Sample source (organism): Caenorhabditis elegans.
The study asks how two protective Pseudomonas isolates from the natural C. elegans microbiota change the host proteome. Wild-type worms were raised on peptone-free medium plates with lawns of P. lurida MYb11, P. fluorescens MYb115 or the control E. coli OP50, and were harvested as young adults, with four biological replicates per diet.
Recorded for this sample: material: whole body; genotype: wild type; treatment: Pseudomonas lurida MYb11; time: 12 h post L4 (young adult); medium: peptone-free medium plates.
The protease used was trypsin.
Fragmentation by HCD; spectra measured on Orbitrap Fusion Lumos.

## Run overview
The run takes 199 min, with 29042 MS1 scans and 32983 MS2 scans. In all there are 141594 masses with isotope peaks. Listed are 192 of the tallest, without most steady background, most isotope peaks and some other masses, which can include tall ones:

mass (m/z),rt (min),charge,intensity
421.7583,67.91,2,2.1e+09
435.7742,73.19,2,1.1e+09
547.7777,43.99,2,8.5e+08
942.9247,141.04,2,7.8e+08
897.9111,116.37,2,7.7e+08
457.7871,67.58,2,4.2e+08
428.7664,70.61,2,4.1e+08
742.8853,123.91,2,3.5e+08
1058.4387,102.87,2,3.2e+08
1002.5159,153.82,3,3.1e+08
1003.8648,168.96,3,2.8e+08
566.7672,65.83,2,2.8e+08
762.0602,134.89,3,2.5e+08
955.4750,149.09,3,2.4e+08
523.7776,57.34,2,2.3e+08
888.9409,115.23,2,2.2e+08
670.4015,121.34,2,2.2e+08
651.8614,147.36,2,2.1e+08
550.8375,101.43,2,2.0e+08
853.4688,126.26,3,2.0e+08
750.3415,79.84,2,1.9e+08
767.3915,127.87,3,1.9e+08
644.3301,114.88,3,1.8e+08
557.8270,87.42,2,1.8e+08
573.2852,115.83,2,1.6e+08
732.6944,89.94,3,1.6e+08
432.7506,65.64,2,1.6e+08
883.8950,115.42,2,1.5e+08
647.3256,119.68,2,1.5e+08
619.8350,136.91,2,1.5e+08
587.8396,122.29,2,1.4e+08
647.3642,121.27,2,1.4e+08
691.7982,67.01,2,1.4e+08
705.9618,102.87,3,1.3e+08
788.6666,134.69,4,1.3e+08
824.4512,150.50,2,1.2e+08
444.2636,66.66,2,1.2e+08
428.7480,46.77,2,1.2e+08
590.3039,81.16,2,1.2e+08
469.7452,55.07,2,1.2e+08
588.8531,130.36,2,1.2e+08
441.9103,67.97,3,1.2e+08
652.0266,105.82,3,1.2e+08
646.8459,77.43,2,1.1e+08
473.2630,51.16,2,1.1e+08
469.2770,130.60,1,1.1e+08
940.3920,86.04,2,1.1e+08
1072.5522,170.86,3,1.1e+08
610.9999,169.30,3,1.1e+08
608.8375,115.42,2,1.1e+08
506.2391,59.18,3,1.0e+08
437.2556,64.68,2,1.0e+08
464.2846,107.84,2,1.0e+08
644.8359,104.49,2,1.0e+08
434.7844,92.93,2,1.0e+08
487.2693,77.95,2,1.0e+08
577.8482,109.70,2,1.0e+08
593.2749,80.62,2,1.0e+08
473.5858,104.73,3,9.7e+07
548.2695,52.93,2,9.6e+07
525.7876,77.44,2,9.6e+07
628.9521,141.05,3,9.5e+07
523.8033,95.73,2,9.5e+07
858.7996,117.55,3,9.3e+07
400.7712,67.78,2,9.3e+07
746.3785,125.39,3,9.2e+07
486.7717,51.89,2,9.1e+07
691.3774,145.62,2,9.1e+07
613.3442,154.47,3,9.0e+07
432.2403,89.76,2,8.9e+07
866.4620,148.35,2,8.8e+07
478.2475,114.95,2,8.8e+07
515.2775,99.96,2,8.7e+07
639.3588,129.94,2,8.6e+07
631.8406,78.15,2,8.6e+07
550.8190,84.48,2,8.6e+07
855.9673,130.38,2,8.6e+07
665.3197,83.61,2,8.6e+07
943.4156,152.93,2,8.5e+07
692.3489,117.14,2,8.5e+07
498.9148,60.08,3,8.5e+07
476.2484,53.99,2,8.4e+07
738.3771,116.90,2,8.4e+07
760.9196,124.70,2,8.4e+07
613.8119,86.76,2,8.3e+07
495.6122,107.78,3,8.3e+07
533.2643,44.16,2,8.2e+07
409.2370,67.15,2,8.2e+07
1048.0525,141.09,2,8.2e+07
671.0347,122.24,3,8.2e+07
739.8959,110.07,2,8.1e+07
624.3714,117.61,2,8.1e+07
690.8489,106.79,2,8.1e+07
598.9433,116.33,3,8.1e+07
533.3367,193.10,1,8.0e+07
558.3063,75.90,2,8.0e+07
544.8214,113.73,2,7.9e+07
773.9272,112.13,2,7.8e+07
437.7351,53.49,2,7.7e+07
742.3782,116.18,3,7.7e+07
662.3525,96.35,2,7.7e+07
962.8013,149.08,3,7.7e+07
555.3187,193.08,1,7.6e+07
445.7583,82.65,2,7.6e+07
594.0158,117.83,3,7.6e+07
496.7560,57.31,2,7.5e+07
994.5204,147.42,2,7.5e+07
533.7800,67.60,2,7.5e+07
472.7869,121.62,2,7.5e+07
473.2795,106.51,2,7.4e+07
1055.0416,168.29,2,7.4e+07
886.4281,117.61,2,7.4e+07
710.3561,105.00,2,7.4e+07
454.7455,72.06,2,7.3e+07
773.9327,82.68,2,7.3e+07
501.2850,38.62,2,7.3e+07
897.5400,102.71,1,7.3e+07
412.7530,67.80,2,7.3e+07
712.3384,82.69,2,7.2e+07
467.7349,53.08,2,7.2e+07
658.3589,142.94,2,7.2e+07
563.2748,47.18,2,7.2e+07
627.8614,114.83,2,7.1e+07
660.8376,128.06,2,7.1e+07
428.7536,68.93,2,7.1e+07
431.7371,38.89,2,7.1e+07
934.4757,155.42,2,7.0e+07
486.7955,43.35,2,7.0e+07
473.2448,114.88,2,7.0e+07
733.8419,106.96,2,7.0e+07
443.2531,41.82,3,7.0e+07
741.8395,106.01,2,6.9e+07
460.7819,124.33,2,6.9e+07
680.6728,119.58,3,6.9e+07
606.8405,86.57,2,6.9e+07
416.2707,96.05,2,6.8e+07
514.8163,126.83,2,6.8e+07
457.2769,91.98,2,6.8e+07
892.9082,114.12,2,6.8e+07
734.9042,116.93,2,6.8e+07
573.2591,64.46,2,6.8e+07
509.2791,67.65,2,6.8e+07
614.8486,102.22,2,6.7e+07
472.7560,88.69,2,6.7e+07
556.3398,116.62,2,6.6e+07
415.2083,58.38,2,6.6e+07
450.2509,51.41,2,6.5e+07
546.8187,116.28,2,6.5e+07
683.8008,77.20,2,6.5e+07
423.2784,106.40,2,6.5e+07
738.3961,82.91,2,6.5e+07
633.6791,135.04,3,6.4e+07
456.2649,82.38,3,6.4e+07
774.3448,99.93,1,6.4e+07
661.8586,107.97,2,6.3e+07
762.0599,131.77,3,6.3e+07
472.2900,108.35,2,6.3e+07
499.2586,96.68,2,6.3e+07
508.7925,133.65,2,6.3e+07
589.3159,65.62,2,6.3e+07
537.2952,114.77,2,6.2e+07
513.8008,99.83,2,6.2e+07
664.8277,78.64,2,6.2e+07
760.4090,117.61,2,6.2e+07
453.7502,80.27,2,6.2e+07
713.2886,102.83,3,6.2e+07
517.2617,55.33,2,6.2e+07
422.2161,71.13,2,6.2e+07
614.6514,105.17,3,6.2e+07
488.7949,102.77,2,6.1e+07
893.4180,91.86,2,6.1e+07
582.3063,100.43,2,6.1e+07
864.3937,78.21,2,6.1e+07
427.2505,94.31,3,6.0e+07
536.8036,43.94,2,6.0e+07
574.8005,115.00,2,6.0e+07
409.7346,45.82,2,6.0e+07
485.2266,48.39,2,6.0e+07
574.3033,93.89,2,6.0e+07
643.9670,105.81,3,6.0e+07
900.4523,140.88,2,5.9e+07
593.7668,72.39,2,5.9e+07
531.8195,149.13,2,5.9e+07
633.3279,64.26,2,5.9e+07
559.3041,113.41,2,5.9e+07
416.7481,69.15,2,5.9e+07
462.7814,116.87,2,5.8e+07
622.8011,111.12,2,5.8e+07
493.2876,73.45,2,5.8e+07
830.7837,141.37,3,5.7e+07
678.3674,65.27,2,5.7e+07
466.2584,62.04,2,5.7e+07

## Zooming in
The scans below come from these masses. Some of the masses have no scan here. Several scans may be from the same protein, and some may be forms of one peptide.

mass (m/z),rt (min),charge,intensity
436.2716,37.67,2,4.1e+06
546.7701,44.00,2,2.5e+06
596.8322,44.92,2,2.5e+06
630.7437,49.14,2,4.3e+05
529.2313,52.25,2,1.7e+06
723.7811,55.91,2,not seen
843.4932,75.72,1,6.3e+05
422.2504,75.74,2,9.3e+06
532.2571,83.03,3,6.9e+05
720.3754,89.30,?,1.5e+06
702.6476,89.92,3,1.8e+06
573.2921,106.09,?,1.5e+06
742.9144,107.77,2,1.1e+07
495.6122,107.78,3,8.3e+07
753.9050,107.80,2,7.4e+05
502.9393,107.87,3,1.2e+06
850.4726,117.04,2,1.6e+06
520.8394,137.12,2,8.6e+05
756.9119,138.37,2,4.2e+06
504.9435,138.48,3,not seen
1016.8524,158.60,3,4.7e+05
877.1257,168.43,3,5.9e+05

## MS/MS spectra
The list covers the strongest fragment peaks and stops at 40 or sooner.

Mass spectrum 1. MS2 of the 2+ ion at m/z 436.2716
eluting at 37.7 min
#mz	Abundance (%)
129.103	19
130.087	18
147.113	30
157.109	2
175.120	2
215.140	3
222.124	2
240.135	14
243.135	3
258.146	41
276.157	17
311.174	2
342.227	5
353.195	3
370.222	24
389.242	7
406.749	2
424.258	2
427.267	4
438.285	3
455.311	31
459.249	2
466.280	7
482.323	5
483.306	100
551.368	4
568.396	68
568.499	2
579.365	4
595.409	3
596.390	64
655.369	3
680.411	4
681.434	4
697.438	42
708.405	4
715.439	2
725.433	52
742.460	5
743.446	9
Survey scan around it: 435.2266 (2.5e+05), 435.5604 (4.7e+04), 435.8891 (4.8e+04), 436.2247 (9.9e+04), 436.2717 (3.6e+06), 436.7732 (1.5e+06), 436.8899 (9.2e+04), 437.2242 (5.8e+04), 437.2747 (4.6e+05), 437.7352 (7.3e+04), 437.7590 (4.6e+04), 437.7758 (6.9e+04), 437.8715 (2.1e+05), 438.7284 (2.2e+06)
Likeliest peptide: RGGVIIEK (0.99)
From: Malate dehydrogenase, cytoplasmic (mdh-1, Q9UAV5)
Peak identities:
y1-H2O: 129.103
y1-NH3: 130.087
y1: 147.113
int(IE-CO): 215.140
int(IE): 243.135
y2-H2O: 258.146
y2: 276.157
a4: 342.227
b4-NH3: 353.195
b4: 370.222
y3: 389.242
precursor-H2O 2+: 427.267
a5: 455.311
b5-NH3: 466.280
b5: 483.306
a6: 568.396
b6-NH3: 579.365
b6: 596.390
a7: 697.438
b7-NH3: 708.405
y7: 715.439
b7: 725.433

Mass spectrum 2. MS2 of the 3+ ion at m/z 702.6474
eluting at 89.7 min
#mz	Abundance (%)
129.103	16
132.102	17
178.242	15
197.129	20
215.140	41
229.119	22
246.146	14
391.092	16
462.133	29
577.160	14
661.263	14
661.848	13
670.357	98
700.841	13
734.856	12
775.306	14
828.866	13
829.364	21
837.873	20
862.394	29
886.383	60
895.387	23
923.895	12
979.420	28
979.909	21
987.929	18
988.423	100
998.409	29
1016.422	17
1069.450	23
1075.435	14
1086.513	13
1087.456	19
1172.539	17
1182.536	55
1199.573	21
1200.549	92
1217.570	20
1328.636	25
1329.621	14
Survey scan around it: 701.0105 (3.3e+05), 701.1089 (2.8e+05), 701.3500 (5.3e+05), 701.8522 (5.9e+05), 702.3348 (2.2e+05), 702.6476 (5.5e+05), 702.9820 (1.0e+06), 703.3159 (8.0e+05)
Likeliest peptide: ELEEERDDALKAC(cam)DDANI (0.90)
From: Malate dehydrogenase, cytoplasmic (mdh-1, Q9UAV5)
Peak identities:
y1: 132.102
a2: 215.140
y2-NH3: 229.119
y2: 246.146
int(C(cam)DD): 391.092
int(AC(cam)DD): 462.133
b14-H2O 2+: 828.866
b14-NH3 2+: 829.364
b14 2+: 837.873
b15-H2O 2+: 886.383
b15 2+: 895.387
y16-NH3 2+: 923.895
b17-NH3 2+: 979.420
b17 2+: 987.929
a8: 988.423
b8-H2O: 998.409
b8: 1016.422
b9-H2O: 1069.450
b9: 1087.456
b10-H2O: 1182.536
b10: 1200.549
b11: 1328.636

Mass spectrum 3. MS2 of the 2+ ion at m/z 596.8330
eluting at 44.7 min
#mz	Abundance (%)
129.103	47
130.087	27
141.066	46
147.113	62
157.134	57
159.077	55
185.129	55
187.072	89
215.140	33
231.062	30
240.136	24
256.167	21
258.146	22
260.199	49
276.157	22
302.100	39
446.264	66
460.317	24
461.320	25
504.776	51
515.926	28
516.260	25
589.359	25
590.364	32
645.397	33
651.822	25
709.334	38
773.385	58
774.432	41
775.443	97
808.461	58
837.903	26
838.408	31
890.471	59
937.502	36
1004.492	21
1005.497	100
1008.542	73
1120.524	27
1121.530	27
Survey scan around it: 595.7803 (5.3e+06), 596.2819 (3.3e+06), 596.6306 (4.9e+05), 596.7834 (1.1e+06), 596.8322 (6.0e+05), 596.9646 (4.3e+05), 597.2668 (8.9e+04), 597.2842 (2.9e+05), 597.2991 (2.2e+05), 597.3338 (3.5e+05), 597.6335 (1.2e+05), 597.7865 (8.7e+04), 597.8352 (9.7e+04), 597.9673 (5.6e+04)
Likeliest peptide: ALAEYAKPTTK (0.99)
From: Malate dehydrogenase, cytoplasmic (mdh-1, Q9UAV5)
Peak identities:
y1-H2O: 129.103
y1-NH3: 130.087
y1: 147.113
a2: 157.134
b2: 185.129
b3: 256.167
y4: 446.264
y9 2+: 504.776
y6: 645.397
y7: 808.461
y8: 937.502
y9: 1008.542
Likely also present: ADDDGQETVIK, 2+, precursor 595.78. Ions: b2 187.072, y2 260.199, b3 302.100, y4 460.317, y5 589.359, y9 1004.492

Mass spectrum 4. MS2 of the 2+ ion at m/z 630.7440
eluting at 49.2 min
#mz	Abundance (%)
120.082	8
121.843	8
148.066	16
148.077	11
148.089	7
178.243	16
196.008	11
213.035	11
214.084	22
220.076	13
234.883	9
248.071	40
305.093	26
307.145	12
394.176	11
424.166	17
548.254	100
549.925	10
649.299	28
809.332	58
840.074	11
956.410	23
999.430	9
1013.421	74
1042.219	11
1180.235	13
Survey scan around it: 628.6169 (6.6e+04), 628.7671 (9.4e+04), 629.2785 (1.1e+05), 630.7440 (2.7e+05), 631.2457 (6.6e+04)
Likeliest peptide: SC(cam)GFC(cam)TPGSC(cam)K (0.99)
From: ShKT domain-containing protein (CELE_F01D5.5, Q9XVA9)
Peak identities:
immonium F: 120.082
a2: 220.076
b2: 248.071
b3: 305.093
y2: 307.145
y3: 394.176
y5: 548.254
y6: 649.299
y7: 809.332
y8: 956.410
y9: 1013.421

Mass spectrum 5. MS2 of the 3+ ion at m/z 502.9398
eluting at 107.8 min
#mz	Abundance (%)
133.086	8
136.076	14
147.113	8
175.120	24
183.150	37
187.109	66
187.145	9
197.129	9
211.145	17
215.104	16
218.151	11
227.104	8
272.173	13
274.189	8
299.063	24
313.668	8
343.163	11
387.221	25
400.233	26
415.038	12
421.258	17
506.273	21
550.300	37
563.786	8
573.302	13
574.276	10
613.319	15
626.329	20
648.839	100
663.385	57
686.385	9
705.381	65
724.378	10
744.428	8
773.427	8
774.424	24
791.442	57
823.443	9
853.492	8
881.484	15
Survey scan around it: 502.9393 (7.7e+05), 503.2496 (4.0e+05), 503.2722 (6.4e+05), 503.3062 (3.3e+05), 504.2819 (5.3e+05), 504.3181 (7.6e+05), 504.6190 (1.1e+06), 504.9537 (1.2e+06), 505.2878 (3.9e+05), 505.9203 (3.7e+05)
Likeliest peptide: PLAVDLLHPEPQR with a sodium ion in place of a proton (+21.982 Da) (unlocalised) (0.90)
From: Small ribosomal subunit protein eS27 (rps-27, Q9TXP0)
Peak identities:
y1: 175.120
a2: 183.150
b2: 211.145
y5 2+: 313.668
y3: 400.233
y9 2+: 563.786
y10 2+: 613.319
y5: 626.329
y11 2+: 648.839
y12 2+: 705.381
b7: 744.428
a8: 853.492
b8: 881.484

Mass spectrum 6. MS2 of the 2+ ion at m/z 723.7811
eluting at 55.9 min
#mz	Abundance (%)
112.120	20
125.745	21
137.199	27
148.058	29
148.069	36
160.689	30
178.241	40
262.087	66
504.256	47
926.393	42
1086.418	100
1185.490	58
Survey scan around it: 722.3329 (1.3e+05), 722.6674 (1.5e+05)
Likeliest peptide: TC(cam)VC(cam)C(cam)FN(deam)NTNR (0.85)
From: Secreted protein (CELE_ZC373.2, Q23258)
Peak identities:
b2: 262.087
y4: 504.256
y7: 926.393
y8: 1086.418
y9: 1185.490

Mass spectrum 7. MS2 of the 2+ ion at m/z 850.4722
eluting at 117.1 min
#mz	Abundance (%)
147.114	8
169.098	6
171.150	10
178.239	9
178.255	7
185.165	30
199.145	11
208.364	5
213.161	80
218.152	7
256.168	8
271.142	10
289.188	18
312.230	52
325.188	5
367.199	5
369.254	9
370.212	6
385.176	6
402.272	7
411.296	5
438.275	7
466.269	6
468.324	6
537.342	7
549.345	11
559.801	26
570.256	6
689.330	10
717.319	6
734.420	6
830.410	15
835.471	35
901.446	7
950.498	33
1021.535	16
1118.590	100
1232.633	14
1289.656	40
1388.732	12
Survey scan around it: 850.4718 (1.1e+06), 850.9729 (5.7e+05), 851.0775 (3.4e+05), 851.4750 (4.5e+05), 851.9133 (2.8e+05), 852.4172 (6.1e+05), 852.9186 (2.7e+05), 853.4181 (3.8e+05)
Likeliest peptide: VIVVGNPAN(deam)TNAFIAAK (0.99)
From: Malate dehydrogenase, cytoplasmic (mdh-1, Q9UAV5)
Peak identities:
y1: 147.114
int(PA): 169.098
int(VV-CO): 171.150
a2: 185.165
int(VV): 199.145
b2: 213.161
y2: 218.152
int(VVG): 256.168
int(VGN): 271.142
y3: 289.188
b3: 312.230
int(IVVG): 369.254
int(VVGN): 370.212
int(PAN(deam)T): 385.176
y4: 402.272
b4: 411.296
b5: 468.324
y5: 549.345
y11 2+: 559.801
int(PAN(deam)TNA): 570.256
y7: 734.420
y8: 835.471
y9: 950.498
y10: 1021.535
y11: 1118.590
y12: 1232.633
y13: 1289.656
y14: 1388.732

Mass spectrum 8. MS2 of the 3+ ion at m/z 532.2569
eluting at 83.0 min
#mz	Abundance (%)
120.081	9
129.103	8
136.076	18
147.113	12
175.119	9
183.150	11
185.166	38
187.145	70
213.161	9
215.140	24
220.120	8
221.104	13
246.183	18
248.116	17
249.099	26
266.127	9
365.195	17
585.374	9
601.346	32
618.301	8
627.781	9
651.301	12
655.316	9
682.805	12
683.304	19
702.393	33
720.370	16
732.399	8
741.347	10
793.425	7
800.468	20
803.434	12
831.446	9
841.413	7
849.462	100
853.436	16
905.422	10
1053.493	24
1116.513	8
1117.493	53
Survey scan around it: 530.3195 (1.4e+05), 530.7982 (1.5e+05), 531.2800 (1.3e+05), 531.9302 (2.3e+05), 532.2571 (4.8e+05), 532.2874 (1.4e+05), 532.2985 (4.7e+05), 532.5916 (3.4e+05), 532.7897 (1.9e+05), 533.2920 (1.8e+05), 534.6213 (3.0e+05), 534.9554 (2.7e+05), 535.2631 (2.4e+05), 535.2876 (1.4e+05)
Likeliest peptide: LVQHPN(deam)SYFM(ox)DVK (0.95)
From: Small ribosomal subunit protein eS27 (rps-27, Q9TXP0)
Peak identities:
immonium F: 120.081
y1-H2O: 129.103
immonium Y: 136.076
y1: 147.113
a2: 185.166
b2: 213.161
y2: 246.183
int(VQH): 365.195
y10 2+: 627.781
y5: 655.316
y11-H2O 2+: 682.805
y11-H2O 2+ isotope: 683.304
y12 2+: 741.347
y7-CH4SO: 841.413
y9-CH4SO: 1053.493
y9: 1117.493

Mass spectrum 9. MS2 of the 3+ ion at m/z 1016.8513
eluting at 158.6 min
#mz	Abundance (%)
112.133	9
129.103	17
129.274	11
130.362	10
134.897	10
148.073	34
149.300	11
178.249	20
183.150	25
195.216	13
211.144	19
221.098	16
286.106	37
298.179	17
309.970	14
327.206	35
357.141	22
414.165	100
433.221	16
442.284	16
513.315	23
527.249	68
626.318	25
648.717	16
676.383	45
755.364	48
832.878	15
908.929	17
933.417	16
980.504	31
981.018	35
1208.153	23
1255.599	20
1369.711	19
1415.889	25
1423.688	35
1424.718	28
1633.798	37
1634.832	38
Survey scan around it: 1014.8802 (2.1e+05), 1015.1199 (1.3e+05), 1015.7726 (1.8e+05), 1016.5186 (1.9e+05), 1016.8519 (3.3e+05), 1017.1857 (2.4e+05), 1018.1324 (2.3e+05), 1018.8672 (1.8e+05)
Likeliest peptide: no peptide assigned

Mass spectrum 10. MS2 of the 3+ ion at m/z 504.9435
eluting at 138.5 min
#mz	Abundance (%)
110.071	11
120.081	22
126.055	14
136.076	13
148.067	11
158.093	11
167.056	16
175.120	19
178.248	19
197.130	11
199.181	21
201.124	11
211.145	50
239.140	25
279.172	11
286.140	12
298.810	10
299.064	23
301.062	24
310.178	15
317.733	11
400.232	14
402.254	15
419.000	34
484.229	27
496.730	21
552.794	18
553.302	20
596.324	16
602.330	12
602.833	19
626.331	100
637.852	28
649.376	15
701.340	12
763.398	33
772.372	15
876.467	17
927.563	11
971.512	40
Compared with scan 5, this peptide measures about 6.01 Da heavier. The peaks in common include scan 5's y1, y3 and y5.
Likeliest peptide: (fo)-PLAVDLLHPEPQR (0.85)
From: Small ribosomal subunit protein eS27 (rps-27, Q9TXP0)
Peak identities:
immonium H: 110.071
b1: 126.055
y1-NH3: 158.093
y1: 175.120
a2: 211.145
b2: 239.140
int(AVD): 286.140
b3: 310.178
y3: 400.232
y9 2+: 552.794
y10 2+: 602.330
y5: 626.331
y11 2+: 637.852
y6: 763.398
y7: 876.467

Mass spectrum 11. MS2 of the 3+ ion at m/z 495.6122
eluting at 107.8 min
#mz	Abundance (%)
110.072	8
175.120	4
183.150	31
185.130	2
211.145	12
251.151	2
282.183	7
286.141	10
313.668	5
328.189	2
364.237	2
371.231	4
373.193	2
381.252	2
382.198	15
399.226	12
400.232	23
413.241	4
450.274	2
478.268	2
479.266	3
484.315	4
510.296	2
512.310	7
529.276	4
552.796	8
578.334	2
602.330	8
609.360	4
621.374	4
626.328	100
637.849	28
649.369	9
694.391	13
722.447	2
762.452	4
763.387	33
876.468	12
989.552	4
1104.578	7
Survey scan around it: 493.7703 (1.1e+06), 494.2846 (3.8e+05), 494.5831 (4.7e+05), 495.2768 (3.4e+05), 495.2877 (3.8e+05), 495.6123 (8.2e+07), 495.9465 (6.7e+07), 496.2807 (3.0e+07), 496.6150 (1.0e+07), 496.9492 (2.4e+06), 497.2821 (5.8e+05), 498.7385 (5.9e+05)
Compared with scan 5, the neutral mass is about 21.98 Da lighter. Shared peaks include scan 5's b2, y1, y3, y5 and y5 2+. Shifted by that mass, divided by the ion's charge: scan 5's b7 to 722.447, y9 2+ to 552.796, y10 2+ to 602.330, y11 2+ to 637.849, y12 2+ to 694.391.
Likeliest peptide: PLAVDLLHPEPQR (0.99)
From: Small ribosomal subunit protein eS27 (rps-27, Q9TXP0)
Peak identities:
immonium H: 110.072
y1: 175.120
a2: 183.150
int(LA): 185.130
b2: 211.145
int(LH): 251.151
b3: 282.183
int(AVD): 286.141
y5 2+: 313.668
int(VDL): 328.189
int(LLH): 364.237
y6-H2O 2+: 373.193
b4: 381.252
y6 2+: 382.198
int(LAVD): 399.226
y3: 400.232
b5-H2O: 478.268
int(DLLH): 479.266
y4: 529.276
y9 2+: 552.796
y10 2+: 602.330
b6: 609.360
y5: 626.328
y11 2+: 637.849
y12 2+: 694.391
b7: 722.447
y6: 763.387
y7: 876.468
y8: 989.552
y9: 1104.578

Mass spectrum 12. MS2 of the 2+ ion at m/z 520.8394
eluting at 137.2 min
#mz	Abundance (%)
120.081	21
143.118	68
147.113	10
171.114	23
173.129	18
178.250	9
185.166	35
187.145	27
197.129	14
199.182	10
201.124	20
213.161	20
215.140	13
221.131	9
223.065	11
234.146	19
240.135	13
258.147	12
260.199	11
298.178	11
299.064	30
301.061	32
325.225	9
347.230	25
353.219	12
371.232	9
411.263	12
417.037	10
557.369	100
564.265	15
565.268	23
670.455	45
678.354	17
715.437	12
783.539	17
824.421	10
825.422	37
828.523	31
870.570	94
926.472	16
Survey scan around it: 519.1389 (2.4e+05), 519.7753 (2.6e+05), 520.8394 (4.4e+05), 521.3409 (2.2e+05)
Likeliest peptide: GISLLPISLK (0.99)
From: Dynamin-1-like protein drp-1 (drp-1, Q8WQC9)
Peak identities:
a2: 143.118
y1: 147.113
b2: 171.114
int(IS-CO): 173.129
int(IS): 201.124
b3-H2O: 240.135
b3: 258.147
y2: 260.199
int(PIS): 298.178
y3: 347.230
b4-H2O: 353.219
b4: 371.232
int(SLLP): 411.263
y5: 557.369
y6: 670.455
y7: 783.539
y8: 870.570

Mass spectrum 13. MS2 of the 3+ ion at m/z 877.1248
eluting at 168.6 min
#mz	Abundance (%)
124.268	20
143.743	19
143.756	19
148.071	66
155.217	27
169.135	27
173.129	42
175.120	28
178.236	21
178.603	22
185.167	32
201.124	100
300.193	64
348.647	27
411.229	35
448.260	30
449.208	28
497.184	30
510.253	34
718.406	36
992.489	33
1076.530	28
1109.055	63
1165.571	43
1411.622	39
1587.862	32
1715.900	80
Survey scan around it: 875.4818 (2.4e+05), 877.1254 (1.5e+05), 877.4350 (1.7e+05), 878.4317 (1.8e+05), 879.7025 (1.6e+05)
Likeliest peptide: no peptide assigned

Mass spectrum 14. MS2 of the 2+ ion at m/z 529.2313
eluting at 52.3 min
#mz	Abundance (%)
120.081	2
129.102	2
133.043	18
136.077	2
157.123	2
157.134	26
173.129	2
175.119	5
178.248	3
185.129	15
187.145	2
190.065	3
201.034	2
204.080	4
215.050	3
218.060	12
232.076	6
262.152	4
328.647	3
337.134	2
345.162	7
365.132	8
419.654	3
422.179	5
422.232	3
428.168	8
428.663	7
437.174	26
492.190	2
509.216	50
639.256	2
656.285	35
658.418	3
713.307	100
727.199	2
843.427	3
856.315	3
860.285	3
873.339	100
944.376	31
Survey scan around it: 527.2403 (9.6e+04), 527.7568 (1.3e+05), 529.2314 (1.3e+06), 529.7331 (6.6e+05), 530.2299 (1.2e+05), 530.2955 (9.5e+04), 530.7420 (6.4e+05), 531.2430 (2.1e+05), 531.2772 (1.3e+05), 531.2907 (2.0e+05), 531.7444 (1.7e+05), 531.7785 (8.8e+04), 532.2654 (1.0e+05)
Likeliest peptide: LAC(cam)GFSC(cam)SR (0.99)
From: Secreted protein (CELE_ZC373.2, Q23258)
Peak identities:
immonium F: 120.081
immonium C(cam): 133.043
a2: 157.134
y1: 175.119
b2: 185.129
int(C(cam)G-CO): 190.065
int(AC(cam)-CO): 204.080
int(C(cam)G): 218.060
int(AC(cam)): 232.076
y2: 262.152
y5 2+: 328.647
b3: 345.162
int(C(cam)GF): 365.132
y3: 422.179
y7-H2O 2+: 428.168
y7-NH3 2+: 428.663
y7 2+: 437.174
y4-NH3: 492.190
y4: 509.216
y5-NH3: 639.256
y5: 656.285
y6: 713.307
y7-NH3: 856.315
y7: 873.339
y8: 944.376

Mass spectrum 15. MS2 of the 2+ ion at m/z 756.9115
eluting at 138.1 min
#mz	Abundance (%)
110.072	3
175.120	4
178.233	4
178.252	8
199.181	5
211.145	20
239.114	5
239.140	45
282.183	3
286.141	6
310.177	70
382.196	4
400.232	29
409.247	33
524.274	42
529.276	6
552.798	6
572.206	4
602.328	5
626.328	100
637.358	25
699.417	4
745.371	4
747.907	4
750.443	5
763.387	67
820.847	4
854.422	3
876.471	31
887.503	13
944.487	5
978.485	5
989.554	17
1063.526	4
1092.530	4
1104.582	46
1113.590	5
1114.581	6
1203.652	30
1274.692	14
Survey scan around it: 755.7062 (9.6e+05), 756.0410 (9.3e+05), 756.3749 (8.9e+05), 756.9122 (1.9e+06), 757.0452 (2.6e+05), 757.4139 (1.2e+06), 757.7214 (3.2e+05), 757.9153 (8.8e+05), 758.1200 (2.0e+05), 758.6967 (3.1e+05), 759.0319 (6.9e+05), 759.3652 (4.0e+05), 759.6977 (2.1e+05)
The same neutral mass as scan 10, at another charge and at about the same time. Shared peaks include that scan's b3, y1, y3, y5, y6, y7, y9 2+ and y10 2+.
Likeliest peptide: (fo)-PLAVDLLHPEPQR (0.85)
From: Small ribosomal subunit protein eS27 (rps-27, Q9TXP0)
Peak identities:
immonium H: 110.072
y1: 175.120
a2: 211.145
b2: 239.140
a3: 282.183
int(AVD): 286.141
b3: 310.177
y6 2+: 382.196
y3: 400.232
b4: 409.247
b5: 524.274
y4: 529.276
y9 2+: 552.798
y10 2+: 602.328
y5: 626.328
b6: 637.358
y6-H2O: 745.371
precursor-H2O 2+: 747.907
b7: 750.443
y6: 763.387
y7: 876.471
b8: 887.503
y8: 989.554
y9: 1104.582
b10: 1113.590
y10: 1203.652
y11: 1274.692

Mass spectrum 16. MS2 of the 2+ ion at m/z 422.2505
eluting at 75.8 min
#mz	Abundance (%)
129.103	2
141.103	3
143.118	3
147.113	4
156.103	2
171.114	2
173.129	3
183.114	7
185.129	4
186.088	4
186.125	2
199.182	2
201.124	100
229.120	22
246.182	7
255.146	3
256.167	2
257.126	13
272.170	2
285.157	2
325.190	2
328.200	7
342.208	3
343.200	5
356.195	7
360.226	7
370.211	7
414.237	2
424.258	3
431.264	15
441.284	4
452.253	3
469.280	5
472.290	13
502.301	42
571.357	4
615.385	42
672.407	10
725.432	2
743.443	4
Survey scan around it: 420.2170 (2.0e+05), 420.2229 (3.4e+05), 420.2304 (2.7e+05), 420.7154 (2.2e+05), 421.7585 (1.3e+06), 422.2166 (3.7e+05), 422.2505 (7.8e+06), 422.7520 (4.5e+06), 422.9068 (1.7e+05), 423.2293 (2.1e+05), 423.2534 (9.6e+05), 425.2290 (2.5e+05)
Likeliest peptide: DLLAANVK (0.99)
From: Malate dehydrogenase, cytoplasmic (mdh-1, Q9UAV5)
Peak identities:
y1-H2O: 129.103
y1: 147.113
int(LA): 185.129
int(AN): 186.088
a2: 201.124
b2: 229.120
y2: 246.182
int(LAA): 256.167
int(AAN): 257.126
int(ANV): 285.157
b3: 342.208
y3-NH3: 343.200
int(AANV): 356.195
y3: 360.226
int(LAAN): 370.211
y4-NH3: 414.237
y4: 431.264
y5: 502.301
y6: 615.385

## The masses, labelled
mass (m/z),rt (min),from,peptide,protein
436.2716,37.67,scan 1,RGGVIIEK,mdh-1
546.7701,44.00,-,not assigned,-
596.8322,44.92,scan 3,ALAEYAKPTTK,mdh-1
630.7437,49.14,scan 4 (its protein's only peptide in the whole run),SC(cam)GFC(cam)TPGSC(cam)K,ShKT domain-containing protein (Q9XVA9) (rests on one peptide)
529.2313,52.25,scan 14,LAC(cam)GFSC(cam)SR,Secreted protein (Q23258)
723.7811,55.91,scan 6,TC(cam)VC(cam)C(cam)FN(deam)NTNR,Secreted protein (Q23258)
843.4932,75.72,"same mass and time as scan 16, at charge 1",DLLAANVK,mdh-1
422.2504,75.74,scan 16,DLLAANVK,mdh-1
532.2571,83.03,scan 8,LVQHPN(deam)SYFM(ox)DVK,rps-27
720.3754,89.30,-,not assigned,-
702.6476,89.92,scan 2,ELEEERDDALKAC(cam)DDANI,mdh-1
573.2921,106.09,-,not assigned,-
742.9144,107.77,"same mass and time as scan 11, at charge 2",PLAVDLLHPEPQR,rps-27
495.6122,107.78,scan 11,PLAVDLLHPEPQR,rps-27
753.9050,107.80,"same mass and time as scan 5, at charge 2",PLAVDLLHPEPQR with a sodium ion in place of a proton (+21.982 Da) (unlocalised),rps-27
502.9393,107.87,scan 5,"PLAVDLLHPEPQR, carrying a sodium ion in place of a proton (+21.982 Da) at an undetermined site",rps-27
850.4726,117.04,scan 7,VIVVGNPAN(deam)TNAFIAAK,mdh-1
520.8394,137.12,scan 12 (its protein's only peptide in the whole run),GISLLPISLK,drp-1 (rests on one peptide)
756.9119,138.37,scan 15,(fo)-PLAVDLLHPEPQR,rps-27
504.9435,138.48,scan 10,(fo)-PLAVDLLHPEPQR,rps-27
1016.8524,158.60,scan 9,not assigned,-
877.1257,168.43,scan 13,not assigned,-

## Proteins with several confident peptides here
- Scans 1, 2, 3, 7 and 16: 5 peptides of Malate dehydrogenase, cytoplasmic (mdh-1, Q9UAV5). These scans cover residues 100-107, 115-142, 231-238 and 319-336 of its 336 residues.
- Scans 5, 8, 10, 11 and 15: 2 peptides of Small ribosomal subunit protein eS27 (rps-27, Q9TXP0). These scans cover residues 2-14 and 24-36 of its 83 residues.
- Scans 6 and 14: 2 peptides of Secreted protein (CELE_ZC373.2, Q23258). These scans cover residues 19-27 and 81-91 of its 104 residues.